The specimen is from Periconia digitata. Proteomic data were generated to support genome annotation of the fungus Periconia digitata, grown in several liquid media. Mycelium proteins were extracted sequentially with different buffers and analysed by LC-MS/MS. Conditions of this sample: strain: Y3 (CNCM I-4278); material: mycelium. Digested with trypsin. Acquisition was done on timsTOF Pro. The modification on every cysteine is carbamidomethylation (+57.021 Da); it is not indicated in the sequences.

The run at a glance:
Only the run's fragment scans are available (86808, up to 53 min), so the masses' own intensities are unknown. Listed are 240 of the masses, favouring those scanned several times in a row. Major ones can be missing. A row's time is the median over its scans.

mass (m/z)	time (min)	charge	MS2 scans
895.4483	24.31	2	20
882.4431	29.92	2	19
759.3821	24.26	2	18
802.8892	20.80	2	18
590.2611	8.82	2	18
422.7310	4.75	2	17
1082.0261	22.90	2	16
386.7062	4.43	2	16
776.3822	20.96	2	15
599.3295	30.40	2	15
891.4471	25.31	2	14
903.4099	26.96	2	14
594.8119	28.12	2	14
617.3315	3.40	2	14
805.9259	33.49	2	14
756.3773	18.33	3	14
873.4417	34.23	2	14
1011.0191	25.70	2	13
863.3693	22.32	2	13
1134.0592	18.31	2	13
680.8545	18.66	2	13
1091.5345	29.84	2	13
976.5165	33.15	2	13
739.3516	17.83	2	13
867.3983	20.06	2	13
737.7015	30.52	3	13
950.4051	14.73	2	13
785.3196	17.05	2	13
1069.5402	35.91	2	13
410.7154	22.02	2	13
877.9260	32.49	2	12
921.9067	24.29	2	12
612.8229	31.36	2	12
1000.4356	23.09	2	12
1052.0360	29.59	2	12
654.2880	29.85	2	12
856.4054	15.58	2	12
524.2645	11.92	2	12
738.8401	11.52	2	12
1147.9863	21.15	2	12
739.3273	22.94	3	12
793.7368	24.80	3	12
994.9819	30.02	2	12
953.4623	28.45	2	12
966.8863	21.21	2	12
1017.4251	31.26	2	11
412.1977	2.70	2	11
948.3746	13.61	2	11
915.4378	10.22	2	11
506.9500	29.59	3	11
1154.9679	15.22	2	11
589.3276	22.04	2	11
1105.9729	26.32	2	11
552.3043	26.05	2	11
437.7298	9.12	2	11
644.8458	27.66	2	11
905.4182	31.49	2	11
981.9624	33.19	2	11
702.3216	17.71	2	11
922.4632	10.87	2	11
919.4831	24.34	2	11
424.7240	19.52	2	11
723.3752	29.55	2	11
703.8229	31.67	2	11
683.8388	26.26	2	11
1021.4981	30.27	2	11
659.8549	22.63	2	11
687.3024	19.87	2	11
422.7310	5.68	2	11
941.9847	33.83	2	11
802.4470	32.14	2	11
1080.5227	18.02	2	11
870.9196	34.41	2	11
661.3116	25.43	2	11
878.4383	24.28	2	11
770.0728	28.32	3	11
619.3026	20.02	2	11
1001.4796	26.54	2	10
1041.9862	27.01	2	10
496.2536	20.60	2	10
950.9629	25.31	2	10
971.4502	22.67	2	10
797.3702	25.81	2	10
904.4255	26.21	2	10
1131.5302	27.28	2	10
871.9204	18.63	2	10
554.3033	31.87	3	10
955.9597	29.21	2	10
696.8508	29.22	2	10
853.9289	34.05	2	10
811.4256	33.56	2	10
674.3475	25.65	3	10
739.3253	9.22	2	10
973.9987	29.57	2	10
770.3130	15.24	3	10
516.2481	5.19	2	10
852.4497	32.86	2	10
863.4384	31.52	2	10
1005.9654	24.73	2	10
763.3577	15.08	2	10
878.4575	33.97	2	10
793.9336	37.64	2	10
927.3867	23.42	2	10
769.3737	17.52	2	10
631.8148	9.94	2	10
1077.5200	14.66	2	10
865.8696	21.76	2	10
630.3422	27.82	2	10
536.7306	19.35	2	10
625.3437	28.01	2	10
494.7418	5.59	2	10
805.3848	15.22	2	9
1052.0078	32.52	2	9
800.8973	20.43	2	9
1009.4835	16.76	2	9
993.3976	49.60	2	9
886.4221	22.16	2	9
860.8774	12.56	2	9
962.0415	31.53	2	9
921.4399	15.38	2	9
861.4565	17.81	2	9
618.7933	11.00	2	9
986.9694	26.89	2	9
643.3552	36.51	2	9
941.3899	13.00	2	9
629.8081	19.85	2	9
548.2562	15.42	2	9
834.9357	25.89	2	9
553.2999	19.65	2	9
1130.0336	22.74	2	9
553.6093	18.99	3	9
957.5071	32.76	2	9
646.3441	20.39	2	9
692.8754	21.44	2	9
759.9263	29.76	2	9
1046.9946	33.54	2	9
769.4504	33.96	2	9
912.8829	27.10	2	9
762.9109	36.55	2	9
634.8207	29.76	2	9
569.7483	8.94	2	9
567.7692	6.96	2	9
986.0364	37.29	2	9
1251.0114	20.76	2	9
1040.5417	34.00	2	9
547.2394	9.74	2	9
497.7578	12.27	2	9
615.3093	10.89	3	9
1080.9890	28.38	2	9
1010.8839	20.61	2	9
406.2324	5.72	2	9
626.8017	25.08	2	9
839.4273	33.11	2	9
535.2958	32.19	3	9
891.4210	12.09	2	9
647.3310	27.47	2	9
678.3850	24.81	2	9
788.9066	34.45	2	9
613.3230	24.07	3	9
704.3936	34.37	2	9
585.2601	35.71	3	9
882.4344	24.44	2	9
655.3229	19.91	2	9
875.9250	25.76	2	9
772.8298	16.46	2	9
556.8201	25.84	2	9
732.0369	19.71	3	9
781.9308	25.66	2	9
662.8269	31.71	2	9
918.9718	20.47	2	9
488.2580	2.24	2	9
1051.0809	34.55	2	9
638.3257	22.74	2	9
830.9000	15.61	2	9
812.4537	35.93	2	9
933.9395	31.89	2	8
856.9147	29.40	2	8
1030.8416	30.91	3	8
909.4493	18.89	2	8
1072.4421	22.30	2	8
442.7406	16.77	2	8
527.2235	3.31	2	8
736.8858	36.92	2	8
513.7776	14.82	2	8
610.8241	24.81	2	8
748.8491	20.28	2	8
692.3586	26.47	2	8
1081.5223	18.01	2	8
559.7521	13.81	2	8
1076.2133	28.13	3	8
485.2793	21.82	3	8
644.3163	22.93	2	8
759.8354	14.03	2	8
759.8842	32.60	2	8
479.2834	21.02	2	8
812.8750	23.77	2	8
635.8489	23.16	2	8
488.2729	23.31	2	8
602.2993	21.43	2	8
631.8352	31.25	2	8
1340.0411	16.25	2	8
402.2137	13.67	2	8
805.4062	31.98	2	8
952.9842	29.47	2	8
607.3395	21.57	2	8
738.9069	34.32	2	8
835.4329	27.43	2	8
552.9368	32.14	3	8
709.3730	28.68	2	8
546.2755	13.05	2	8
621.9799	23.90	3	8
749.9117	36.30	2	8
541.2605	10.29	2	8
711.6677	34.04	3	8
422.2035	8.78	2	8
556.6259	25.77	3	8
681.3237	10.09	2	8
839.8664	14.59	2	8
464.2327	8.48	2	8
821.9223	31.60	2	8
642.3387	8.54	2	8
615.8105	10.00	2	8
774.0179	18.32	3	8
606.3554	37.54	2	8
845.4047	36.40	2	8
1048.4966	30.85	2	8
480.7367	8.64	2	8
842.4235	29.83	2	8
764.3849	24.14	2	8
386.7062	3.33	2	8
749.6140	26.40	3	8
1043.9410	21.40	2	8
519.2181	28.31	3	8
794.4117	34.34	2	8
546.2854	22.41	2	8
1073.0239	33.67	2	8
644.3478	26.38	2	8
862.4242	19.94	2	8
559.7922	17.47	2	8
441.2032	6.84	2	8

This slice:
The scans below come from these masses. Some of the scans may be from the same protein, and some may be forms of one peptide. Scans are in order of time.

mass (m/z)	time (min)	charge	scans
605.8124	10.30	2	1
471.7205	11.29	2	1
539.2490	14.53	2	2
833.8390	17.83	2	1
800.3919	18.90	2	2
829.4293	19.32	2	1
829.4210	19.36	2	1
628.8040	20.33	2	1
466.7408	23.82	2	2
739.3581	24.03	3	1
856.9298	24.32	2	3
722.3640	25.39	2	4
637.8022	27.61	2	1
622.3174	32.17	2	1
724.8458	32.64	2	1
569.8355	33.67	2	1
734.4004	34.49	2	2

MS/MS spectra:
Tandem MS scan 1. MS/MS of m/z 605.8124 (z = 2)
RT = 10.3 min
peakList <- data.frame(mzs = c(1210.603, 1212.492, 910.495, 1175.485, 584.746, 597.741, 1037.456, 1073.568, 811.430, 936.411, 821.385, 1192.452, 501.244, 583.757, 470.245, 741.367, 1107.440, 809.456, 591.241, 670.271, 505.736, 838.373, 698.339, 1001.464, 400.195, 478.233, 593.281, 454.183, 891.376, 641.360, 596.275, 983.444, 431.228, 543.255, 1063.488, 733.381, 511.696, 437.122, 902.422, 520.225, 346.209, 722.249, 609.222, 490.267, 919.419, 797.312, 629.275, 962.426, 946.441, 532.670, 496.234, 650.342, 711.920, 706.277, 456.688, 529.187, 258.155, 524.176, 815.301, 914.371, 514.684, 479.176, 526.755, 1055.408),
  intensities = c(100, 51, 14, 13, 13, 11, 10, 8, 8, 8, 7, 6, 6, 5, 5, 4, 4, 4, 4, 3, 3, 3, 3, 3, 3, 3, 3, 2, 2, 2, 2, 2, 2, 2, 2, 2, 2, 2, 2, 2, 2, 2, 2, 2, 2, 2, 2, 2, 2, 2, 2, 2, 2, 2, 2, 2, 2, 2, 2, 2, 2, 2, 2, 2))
Matched peaks: no ion series assigned
Sequences that fit: not identified

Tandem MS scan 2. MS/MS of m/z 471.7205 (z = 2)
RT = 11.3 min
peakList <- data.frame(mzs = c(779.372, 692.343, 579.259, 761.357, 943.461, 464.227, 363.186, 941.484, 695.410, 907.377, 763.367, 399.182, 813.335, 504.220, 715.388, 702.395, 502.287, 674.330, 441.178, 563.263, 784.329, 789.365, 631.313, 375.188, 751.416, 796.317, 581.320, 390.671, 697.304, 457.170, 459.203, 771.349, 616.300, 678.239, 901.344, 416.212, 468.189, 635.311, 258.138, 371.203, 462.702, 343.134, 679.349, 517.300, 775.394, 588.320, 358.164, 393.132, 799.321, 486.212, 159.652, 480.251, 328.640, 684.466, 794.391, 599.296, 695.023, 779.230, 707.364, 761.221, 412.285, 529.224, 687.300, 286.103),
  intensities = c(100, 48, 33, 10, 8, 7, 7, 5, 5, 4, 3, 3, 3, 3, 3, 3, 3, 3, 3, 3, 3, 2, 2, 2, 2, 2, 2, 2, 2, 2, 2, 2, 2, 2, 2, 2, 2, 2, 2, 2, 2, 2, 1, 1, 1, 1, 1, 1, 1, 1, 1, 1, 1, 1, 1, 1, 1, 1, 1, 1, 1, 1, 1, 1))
Matched peaks: 779.37 = y7, 692.34 = y6, 579.26 = y5, 761.36 = y7-H2O, 363.19 = y3, 674.33 = y6-H2O
Sequences that fit:
* YSIDTSEK: 0.99

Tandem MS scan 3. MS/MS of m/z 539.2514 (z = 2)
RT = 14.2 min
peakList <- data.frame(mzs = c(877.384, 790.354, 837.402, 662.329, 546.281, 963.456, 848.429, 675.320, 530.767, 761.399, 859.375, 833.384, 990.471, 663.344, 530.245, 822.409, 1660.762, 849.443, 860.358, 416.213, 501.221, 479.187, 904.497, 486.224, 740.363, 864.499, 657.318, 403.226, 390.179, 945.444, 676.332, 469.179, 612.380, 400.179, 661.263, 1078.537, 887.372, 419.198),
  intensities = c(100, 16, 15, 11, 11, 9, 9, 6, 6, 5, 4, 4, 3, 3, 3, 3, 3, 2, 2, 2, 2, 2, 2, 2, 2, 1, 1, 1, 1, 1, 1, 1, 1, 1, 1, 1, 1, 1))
Matched peaks: 877.38 = y7, 790.35 = y6, 546.28 = y4, 675.32 = y5, 859.38 = y7-H2O, 990.47 = y8, 530.25 = prec-H2O++, 860.36 = y7-NH3, 657.32 = y5-H2O, 661.26 = b6
Sequences that fit:
* SISDEELER: 0.99
Likely co-fragmented peptide: IDSVTDEAVK/2 at m/z 538.77, with 662.33 = y6, 761.40 = y7, 848.43 = y8, 963.46 = y9

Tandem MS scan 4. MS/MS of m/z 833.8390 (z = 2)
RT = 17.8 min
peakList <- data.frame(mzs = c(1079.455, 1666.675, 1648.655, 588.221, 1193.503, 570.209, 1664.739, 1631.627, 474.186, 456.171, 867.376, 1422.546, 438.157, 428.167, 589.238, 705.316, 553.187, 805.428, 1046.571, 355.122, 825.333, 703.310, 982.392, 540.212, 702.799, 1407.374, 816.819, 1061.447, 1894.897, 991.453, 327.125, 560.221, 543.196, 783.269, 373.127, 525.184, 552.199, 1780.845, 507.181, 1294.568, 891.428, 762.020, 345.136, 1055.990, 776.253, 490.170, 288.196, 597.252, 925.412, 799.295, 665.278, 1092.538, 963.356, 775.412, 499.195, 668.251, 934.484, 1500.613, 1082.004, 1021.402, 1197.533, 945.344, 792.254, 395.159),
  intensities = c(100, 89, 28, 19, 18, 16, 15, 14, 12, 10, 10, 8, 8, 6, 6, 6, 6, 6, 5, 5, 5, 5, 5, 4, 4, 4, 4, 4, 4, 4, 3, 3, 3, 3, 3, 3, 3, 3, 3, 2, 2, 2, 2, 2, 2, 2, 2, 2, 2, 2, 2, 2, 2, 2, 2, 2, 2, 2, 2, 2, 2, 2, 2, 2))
Matched peaks: 1079.46 = y9, 1666.68 = prec, 588.22 = b5, 1193.50 = y10, 570.21 = b5-H2O, 474.19 = b4, 456.17 = b4-H2O, 867.38 = y7, 355.12 = b3-H2O, 825.33 = prec-NH3++, 703.31 = y12-NH3++, 982.39 = y8, 702.80 = y12-H2O++, 1061.45 = y9-H2O, 327.13 = NPD internal, 783.27 = b7-NH3, 373.13 = b3, 1294.57 = y11, 345.14 = a3, 288.20 = y2, 597.25 = y10++, 963.36 = b8, 668.25 = b6-NH3, 945.34 = b8-H2O
Sequences that fit:
* EDQTNPDYDDADLR: 0.90

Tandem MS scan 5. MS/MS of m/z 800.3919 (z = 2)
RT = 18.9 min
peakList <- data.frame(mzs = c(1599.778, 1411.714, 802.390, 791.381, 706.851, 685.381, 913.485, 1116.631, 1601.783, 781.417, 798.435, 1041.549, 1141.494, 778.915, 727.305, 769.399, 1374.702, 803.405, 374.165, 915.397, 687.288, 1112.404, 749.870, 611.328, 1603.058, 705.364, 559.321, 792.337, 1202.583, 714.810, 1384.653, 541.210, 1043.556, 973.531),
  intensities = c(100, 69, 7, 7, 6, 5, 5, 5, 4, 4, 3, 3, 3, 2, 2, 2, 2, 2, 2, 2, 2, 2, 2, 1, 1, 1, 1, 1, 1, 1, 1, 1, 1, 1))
Matched peaks: 1599.78 = prec, 791.38 = prec-H2O++, 685.38 = y6, 913.49 = y8, 1041.55 = y9, 1141.49 = b11, 915.40 = b9, 687.29 = b7, 749.87 = y14++
Sequences that fit:
* TSPSGEQIDPELQAK: 0.90

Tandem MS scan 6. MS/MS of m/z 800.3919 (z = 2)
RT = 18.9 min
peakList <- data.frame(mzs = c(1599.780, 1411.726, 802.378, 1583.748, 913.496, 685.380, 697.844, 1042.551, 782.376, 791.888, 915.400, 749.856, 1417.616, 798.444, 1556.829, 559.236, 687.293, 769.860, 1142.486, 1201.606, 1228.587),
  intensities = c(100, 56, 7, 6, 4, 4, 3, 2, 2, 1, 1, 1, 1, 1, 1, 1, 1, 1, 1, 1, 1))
Same precursor as scan 5 and at about the same time. Recurring here: scan 5's b7, b9, y6 and y8.
Matched peaks: 1599.78 = prec, 1411.73 = y13, 913.50 = y8, 685.38 = y6, 697.84 = y13-NH3++, 782.38 = b8-H2O, 791.89 = prec-NH3++, 915.40 = b9, 559.24 = b6, 687.29 = b7
Sequences that fit:
* TSPSGEQIDPELQAK: 0.80

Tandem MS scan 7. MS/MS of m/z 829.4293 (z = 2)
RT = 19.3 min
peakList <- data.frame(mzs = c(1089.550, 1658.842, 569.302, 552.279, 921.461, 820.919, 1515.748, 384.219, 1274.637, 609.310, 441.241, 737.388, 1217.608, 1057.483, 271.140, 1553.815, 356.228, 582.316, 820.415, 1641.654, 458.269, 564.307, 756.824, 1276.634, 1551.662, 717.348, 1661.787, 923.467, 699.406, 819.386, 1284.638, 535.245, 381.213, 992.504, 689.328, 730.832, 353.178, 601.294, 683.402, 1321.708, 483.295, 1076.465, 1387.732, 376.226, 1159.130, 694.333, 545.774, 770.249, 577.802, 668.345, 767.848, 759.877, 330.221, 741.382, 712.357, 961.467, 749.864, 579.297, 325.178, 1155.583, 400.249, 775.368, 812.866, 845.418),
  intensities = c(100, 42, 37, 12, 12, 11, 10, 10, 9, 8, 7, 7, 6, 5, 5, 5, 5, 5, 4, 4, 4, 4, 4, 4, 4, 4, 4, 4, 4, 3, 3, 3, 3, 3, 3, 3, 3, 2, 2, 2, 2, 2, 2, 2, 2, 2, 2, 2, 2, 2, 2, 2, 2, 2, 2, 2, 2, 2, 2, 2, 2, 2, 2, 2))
Matched peaks: 1089.55 = y11, 569.30 = b6, 552.28 = b6-NH3, 921.46 = b10, 820.92 = prec-NH3++, 1515.75 = y15, 384.22 = b4, 1274.64 = y13, 609.31 = y12++, 441.24 = b5, 737.39 = b8, 1217.61 = y12, 271.14 = b3, 356.23 = a4, 820.42 = prec-H2O++, 992.50 = b11, 353.18 = PAPS internal, 1387.73 = y14, 749.86 = y15-NH3++, 1155.58 = b12
Sequences that fit:
* AAQLGQPAPSAYGAVEK: 0.99

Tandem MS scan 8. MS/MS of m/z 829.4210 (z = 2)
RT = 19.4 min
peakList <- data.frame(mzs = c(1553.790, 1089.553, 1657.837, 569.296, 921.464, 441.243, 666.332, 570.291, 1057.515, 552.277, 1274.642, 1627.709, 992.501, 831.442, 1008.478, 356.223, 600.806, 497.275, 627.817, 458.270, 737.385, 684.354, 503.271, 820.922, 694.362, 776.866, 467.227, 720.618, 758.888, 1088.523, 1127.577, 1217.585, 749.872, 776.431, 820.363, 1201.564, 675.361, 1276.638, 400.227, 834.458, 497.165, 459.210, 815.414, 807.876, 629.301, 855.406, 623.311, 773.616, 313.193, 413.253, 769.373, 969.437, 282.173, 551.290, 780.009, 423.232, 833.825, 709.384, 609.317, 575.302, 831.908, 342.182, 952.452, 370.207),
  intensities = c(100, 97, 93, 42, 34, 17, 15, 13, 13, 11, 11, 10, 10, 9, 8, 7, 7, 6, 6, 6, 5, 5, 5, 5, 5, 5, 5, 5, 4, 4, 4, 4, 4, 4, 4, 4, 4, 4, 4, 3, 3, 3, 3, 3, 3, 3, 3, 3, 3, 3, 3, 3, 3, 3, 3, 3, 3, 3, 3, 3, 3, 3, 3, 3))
The same precursor as scan 7 and at about the same time. Recurring here: that scan's b5, b6, b8, b10, b11, y11, y12++ and y13.
Matched peaks: 1089.55 = y11, 1657.84 = prec, 569.30 = b6, 921.46 = b10, 441.24 = b5, 666.33 = y6, 552.28 = b6-NH3, 1274.64 = y13, 992.50 = b11, 600.81 = y12-NH3++, 737.39 = b8, 503.27 = y5, 820.92 = prec-NH3++, 694.36 = y14++, 749.87 = y15-NH3++, 834.46 = b9, 629.30 = y13-NH3++, 551.29 = b6-H2O, 423.23 = b5-H2O, 609.32 = y12++, 370.21 = AQLG internal
Sequences that fit:
* AAQLGQPAPSAYGAVEK: 0.99

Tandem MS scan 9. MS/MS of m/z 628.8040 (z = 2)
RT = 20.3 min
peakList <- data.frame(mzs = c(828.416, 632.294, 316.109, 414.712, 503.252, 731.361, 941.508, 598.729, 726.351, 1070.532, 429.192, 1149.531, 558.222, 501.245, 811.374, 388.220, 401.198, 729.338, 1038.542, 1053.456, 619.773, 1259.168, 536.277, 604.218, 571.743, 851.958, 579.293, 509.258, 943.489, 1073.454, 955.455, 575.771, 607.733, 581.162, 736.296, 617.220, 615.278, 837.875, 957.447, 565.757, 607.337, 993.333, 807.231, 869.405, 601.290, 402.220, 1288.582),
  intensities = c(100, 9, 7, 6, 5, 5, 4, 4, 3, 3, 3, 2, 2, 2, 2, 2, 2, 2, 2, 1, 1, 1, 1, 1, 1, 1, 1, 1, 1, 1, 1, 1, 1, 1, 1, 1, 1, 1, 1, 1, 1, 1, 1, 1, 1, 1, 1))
Matched peaks: 828.42 = y7, 632.29 = y5, 316.11 = b3, 414.71 = y7++, 503.25 = y4, 731.36 = y6, 941.51 = y8, 1070.53 = y9, 429.19 = b4, 811.37 = y7-NH3, 388.22 = y3, 401.20 = a4, 615.28 = y5-NH3
Sequences that fit:
* GEELPVEDVNR: 0.99

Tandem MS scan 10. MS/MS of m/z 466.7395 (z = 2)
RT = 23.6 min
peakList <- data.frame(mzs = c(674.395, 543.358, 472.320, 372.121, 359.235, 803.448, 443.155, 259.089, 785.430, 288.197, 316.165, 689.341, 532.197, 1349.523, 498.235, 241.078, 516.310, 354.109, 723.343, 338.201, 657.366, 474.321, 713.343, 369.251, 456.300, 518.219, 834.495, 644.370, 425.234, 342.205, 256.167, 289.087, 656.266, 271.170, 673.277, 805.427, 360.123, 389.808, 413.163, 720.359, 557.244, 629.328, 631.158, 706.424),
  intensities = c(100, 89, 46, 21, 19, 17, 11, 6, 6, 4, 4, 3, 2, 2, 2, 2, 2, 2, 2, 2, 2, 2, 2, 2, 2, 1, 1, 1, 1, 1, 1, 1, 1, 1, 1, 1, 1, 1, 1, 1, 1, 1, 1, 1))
Matched peaks: 674.40 = y6, 543.36 = y5, 472.32 = y4, 372.12 = b3-H2O, 359.24 = y3, 803.45 = y7, 443.16 = b4-H2O, 259.09 = b2, 785.43 = y7-H2O, 288.20 = y2, 316.17 = MAL internal, 241.08 = b2-H2O, 657.37 = y6-NH3, 342.21 = y3-NH3, 271.17 = y2-NH3
Sequences that fit:
* EEMALALR: 0.98

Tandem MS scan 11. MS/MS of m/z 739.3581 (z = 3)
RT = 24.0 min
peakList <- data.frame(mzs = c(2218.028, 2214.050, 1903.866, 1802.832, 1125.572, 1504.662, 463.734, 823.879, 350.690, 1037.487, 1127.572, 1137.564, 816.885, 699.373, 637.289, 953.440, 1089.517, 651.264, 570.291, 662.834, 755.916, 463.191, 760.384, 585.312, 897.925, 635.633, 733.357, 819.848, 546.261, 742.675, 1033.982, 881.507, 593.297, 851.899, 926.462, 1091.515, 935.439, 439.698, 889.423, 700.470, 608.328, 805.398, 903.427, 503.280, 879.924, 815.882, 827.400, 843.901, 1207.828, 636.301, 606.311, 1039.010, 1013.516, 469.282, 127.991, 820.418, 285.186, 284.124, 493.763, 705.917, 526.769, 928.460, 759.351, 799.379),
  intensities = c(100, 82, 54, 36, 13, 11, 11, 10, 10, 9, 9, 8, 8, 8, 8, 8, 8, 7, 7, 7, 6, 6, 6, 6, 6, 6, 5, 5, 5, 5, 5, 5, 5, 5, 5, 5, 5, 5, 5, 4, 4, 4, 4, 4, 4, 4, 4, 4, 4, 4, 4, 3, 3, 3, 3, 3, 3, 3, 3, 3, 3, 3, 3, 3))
Matched peaks: 1903.87 = y18, 1802.83 = y17, 1037.49 = y20++, 1137.56 = y10, 699.37 = y6, 637.29 = b14-H2O++, 733.36 = prec-H2O+++, 879.92 = b18++, 815.88 = y15++, 820.42 = b9, 284.12 = APD internal, 928.46 = b19++, 759.35 = b16++
Sequences that fit:
* AAGITTAPHGMAPDPEQLPADR: 0.90

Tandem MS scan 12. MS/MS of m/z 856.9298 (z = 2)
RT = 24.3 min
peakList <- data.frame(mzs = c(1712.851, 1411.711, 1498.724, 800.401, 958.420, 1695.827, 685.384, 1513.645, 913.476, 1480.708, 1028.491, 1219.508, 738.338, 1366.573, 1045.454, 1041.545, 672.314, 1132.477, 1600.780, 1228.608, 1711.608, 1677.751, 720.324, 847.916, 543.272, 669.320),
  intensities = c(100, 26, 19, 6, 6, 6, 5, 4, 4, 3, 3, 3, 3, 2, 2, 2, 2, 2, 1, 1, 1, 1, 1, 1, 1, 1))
Against scan 5, this peptide measures about 113.08 Da heavier. Recurring here: scan 5's y6, y8 and y9. Shifted by that mass: scan 5's b9 to 1028.49 (b10 here).
Matched peaks: 1712.85 = prec, 1411.71 = y13, 1498.72 = y14, 800.40 = y7, 685.38 = y6, 913.48 = y8, 1480.71 = y14-H2O, 1028.49 = b10, 1041.55 = y9, 672.31 = b7, 847.92 = prec-H2O++, 543.27 = b6
Sequences that fit:
* LTSPSGEQIDPELQAK: 0.90
Likely co-fragmented peptide: TVFFSSSPADGEEQGR/2 at m/z 857.38, with 669.32 = b6, 958.42 = y9, 1132.48 = y11, 1219.51 = y12, 1366.57 = y13, 1513.65 = y14

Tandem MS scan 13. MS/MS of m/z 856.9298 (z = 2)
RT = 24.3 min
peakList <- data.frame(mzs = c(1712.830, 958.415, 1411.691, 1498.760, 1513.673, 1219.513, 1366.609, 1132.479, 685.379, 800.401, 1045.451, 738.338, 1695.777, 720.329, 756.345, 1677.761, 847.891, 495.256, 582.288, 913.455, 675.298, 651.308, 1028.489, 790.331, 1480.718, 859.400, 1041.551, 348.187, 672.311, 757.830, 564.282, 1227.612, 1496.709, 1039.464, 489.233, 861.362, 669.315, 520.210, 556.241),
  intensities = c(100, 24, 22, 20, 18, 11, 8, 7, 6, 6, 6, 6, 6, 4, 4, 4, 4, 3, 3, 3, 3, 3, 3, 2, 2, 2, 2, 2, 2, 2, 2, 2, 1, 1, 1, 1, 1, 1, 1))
Same precursor as scan 12 and at about the same time. The peaks in common include that scan's b7, b10, y6, y7, y9 and y13.
Matched peaks: 1411.69 = y13, 1498.76 = y14, 685.38 = y6, 800.40 = y7, 913.46 = b9, 1028.49 = b10, 1480.72 = y14-H2O, 1041.55 = y9, 672.31 = b7, 1227.61 = y11
Sequences that fit:
* LTSPSGEQIDPELQAK: 0.90
Likely co-fragmented peptide: TVFFSSSPADGEEQGR/2 at m/z 857.38, with 348.19 = b3, 495.26 = b4, 582.29 = b5, 669.32 = b6, 675.30 = y6, 756.35 = b7, 790.33 = y7, 861.36 = y8, 958.42 = y9, 1039.46 = b10, 1045.45 = y10, 1132.48 = y11, 1219.51 = y12

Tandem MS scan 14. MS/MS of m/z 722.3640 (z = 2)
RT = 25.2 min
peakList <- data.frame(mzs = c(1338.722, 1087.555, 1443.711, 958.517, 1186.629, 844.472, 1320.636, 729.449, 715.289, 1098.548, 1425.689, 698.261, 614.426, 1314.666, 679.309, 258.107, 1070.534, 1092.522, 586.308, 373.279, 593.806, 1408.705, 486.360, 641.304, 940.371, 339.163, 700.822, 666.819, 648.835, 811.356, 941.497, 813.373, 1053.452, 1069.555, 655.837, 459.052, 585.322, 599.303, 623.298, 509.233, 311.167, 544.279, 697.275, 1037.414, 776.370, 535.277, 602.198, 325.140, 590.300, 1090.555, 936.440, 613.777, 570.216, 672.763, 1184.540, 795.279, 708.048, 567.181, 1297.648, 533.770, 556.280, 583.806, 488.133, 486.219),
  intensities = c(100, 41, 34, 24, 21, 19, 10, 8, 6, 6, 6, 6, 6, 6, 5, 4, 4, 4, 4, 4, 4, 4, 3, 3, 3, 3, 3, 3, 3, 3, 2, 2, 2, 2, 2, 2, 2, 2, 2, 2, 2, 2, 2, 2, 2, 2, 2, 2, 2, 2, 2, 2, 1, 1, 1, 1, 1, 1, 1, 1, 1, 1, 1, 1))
Matched peaks: 1087.56 = y9, 958.52 = y8, 1186.63 = y10, 844.47 = y7, 729.45 = y6, 715.29 = b6, 698.26 = b6-NH3, 614.43 = y5, 1314.67 = y11, 258.11 = b2, 1070.53 = y9-NH3, 373.28 = y3, 486.36 = y4, 940.37 = b8-H2O, 339.16 = b3-H2O, 648.84 = y11-H2O++, 941.50 = y8-NH3, 1053.45 = b9-H2O, 1069.56 = y9-H2O, 544.28 = y9++, 697.28 = b6-H2O, 535.28 = y9-H2O++, 1184.54 = b10, 486.22 = b4
Sequences that fit:
* EQVENDDQLLLK: 0.99

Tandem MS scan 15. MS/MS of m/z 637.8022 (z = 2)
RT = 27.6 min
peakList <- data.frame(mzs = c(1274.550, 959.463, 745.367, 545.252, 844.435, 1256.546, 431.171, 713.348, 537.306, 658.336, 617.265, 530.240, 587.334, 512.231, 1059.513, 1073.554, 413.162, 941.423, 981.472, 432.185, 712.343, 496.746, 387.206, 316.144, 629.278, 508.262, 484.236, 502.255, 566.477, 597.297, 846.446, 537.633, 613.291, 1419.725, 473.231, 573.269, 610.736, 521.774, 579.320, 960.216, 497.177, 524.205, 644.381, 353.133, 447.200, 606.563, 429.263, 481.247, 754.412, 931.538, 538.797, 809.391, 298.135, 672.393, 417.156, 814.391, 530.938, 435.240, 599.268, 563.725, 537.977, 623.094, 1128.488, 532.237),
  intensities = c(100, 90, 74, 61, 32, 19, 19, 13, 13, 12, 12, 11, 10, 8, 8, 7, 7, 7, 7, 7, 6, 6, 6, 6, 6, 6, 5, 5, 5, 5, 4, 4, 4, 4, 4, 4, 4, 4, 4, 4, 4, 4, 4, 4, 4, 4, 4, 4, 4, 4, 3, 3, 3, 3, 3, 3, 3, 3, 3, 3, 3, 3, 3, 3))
Matched peaks: 959.46 = y9, 745.37 = y7, 545.25 = y5, 844.44 = y8, 431.17 = b4, 658.34 = y6, 617.27 = b6, 530.24 = b5, 512.23 = b5-H2O, 413.16 = b4-H2O, 712.34 = b7-H2O, 316.14 = b3, 809.39 = b8-H2O, 298.14 = b3-H2O, 599.27 = b6-H2O, 1128.49 = b11
Sequences that fit:
* DSIDVSIPGEDK: 0.99

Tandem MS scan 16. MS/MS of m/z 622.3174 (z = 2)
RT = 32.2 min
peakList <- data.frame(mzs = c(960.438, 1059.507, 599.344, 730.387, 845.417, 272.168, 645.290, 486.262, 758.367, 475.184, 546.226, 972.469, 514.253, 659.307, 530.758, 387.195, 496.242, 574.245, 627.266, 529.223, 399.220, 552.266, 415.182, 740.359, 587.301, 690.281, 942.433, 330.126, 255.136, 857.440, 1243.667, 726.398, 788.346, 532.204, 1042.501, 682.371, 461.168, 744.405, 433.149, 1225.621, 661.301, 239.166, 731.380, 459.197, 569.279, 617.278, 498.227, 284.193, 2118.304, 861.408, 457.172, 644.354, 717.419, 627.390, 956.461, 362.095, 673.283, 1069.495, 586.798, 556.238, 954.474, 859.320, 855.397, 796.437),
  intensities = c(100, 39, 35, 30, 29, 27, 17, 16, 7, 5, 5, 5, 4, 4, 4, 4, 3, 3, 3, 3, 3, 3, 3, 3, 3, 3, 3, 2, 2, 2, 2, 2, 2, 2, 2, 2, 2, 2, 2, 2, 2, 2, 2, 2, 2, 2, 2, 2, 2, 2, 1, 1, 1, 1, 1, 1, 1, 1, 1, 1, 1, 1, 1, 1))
Matched peaks: 960.44 = y8, 1059.51 = y9, 599.34 = y5, 730.39 = y6, 845.42 = y7, 272.17 = y2, 645.29 = b6, 486.26 = y4, 758.37 = b7, 475.18 = DDML internal, 972.47 = b9, 514.25 = b5, 387.20 = y3, 496.24 = b5-H2O, 627.27 = b6-H2O, 399.22 = b4, 740.36 = b7-H2O, 942.43 = y8-H2O, 330.13 = VDD internal, 857.44 = b8, 1042.50 = y9-NH3, 461.17 = VDDM internal, 284.19 = b3, 1069.50 = b10, 586.80 = y10++
Sequences that fit:
* ALVDDMLVDPR: 0.99

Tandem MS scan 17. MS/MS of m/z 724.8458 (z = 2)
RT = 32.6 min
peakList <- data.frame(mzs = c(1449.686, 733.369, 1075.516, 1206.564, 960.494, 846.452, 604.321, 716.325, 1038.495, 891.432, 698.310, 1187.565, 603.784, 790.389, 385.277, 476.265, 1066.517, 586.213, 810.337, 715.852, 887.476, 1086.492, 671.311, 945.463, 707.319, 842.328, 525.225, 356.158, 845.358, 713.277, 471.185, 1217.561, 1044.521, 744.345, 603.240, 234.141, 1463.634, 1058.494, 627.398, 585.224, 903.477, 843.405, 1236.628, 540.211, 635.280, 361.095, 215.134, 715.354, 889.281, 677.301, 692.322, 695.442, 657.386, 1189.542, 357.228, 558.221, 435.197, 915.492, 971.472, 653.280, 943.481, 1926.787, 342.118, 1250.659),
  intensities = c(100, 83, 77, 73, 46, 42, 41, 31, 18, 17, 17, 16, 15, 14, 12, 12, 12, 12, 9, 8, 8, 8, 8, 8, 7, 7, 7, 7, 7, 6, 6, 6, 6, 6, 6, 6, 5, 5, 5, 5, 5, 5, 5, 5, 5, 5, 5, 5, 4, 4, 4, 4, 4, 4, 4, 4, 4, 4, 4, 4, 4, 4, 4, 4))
Matched peaks: 733.37 = y6, 1075.52 = y9, 1206.56 = y10, 960.49 = y8, 846.45 = y7, 604.32 = y5, 716.33 = b6, 698.31 = b6-H2O, 603.78 = y10++, 476.27 = y4, 586.21 = b5-NH3, 715.85 = prec-H2O++, 356.16 = b3-H2O, 845.36 = b7, 471.19 = b4-H2O, 603.24 = b5, 234.14 = y2, 1058.49 = y9-NH3, 585.22 = b5-H2O, 215.13 = a2, 715.35 = y6-H2O, 1189.54 = y10-NH3, 943.48 = y8-NH3
Sequences that fit:
* EIMDNIEQELSK: 0.99

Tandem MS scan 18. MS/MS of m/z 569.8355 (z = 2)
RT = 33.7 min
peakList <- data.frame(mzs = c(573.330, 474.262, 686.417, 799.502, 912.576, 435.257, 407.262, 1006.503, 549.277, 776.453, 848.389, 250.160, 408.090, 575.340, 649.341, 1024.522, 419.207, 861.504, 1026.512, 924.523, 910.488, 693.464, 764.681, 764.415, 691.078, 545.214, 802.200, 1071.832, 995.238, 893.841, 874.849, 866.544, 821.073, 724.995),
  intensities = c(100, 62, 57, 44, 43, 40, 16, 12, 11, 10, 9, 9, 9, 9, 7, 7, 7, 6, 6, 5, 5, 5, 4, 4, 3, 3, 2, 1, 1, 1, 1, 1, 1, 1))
Matched peaks: 573.33 = y5, 474.26 = y4, 686.42 = y6, 799.50 = y7, 912.58 = y8, 435.26 = b4-H2O, 776.45 = b7-H2O
Sequences that fit:
* EPLLLVEAVR: 0.99

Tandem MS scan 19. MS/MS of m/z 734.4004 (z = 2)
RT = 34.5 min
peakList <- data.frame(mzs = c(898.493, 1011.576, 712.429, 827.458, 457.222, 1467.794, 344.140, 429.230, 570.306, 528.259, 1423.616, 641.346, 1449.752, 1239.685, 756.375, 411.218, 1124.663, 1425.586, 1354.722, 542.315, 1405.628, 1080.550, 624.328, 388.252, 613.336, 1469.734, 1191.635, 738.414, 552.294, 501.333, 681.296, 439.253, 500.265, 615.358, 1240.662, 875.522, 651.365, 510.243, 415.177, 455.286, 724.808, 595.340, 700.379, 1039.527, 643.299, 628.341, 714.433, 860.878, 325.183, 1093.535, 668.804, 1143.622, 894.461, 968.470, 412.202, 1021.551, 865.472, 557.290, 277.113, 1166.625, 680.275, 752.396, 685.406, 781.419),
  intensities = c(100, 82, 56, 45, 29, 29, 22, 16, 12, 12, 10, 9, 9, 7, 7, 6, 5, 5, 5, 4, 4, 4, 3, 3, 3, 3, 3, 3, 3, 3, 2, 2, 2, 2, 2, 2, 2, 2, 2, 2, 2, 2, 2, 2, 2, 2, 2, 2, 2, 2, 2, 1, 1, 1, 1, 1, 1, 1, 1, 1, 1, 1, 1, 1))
Matched peaks: 898.49 = y8, 1011.58 = y9, 712.43 = y6, 827.46 = y7, 457.22 = b4, 1467.79 = prec, 344.14 = b3, 429.23 = a4, 570.31 = b5, 641.35 = b6, 1239.69 = y11, 756.38 = b7, 1124.66 = y10, 1354.72 = y12, 542.32 = a5, 1080.55 = b10, 388.25 = y3, 552.29 = b5-H2O, 501.33 = y4, 325.18 = PNL internal
Sequences that fit:
* IDDILADPNLLQK: 0.99

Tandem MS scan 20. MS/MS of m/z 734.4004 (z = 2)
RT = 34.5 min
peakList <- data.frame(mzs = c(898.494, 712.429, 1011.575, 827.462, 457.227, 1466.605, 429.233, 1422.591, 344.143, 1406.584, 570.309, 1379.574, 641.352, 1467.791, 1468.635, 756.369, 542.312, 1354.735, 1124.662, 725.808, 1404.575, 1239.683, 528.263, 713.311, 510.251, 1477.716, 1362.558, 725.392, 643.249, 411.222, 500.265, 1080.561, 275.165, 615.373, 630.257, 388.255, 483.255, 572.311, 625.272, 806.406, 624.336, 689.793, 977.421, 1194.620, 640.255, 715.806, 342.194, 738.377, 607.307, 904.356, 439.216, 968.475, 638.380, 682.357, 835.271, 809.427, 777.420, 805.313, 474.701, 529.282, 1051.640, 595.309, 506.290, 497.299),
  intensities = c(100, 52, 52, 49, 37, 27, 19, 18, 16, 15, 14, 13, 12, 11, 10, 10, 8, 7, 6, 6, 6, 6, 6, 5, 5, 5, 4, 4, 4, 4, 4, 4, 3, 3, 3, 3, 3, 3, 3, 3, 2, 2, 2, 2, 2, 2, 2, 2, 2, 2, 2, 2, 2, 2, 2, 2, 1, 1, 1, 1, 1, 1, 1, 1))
The same precursor as scan 19 and at about the same time. The peaks in common include that scan's y3, y6, y7, y8, y9, y10, y11 and y12.
Matched peaks: 898.49 = y8, 712.43 = y6, 1011.58 = y9, 827.46 = y7, 457.23 = b4, 429.23 = a4, 344.14 = b3, 570.31 = b5, 641.35 = b6, 1467.79 = prec, 756.37 = b7, 542.31 = a5, 1354.74 = y12, 1124.66 = y10, 1239.68 = y11, 725.39 = prec-H2O++, 1080.56 = b10, 275.17 = y2, 615.37 = y5, 388.26 = y3, 738.38 = b7-H2O, 439.22 = b4-H2O, 506.29 = y9++, 497.30 = y9-H2O++
Sequences that fit:
* IDDILADPNLLQK: 0.99

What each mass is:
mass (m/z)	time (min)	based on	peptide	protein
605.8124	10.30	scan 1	unlabelled	-
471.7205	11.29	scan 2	YSIDTSEK	Uncharacterized protein (A0A9W4UT20)
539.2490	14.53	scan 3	SISDEELER	Uncharacterized protein (A0A9W4UT20)
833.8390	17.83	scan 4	EDQTNPDYDDADLR	Uncharacterized protein (A0A9W4UT20)
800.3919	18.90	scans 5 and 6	TSPSGEQIDPELQAK	Uncharacterized protein (A0A9W4UT20)
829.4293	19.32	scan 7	AAQLGQPAPSAYGAVEK	PRP1 splicing factor N-terminal domain-containing protein (A0A9W4UIK4)
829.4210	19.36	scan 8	AAQLGQPAPSAYGAVEK	PRP1 splicing factor N-terminal domain-containing protein (A0A9W4UIK4)
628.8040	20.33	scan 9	GEELPVEDVNR	PRP1 splicing factor N-terminal domain-containing protein (A0A9W4UIK4)
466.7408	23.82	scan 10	EEMALALR	Uncharacterized protein (A0A9W4UT20)
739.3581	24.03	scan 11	AAGITTAPHGMAPDPEQLPADR	Uncharacterized protein (A0A9W4UT20)
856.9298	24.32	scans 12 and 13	LTSPSGEQIDPELQAK	Uncharacterized protein (A0A9W4UT20)
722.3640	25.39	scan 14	EQVENDDQLLLK	Uncharacterized protein (A0A9W4UT20)
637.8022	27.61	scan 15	DSIDVSIPGEDK	Uncharacterized protein (A0A9W4UT20)
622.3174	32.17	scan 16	ALVDDMLVDPR	Uncharacterized protein (A0A9W4UT20)
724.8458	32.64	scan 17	EIMDNIEQELSK	Uncharacterized protein (A0A9W4UT20)
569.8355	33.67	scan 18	EPLLLVEAVR	PRP1 splicing factor N-terminal domain-containing protein (A0A9W4UIK4)
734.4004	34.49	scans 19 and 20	IDDILADPNLLQK	Uncharacterized protein (A0A9W4UT20)

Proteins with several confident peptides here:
- Scans 2, 3, 4, 5, 10, 11, 12, 13, 14, 15, 16, 17, 19 and 20: 12 peptides of Uncharacterized protein (PDIGIT_LOCUS14727, A0A9W4UT20). These scans cover residues 79-107, 159-172, 174-184, 203-210, 273-284, 321-332, 392-420 and 436-457 of its 585 residues. Scan 6 may belong here too.
- Scans 7, 8, 9 and 18: 3 peptides of PRP1 splicing factor N-terminal domain-containing protein (PDIGIT_LOCUS8599, A0A9W4UIK4). These scans cover residues 53-69, 288-298 and 785-794 of its 948 residues.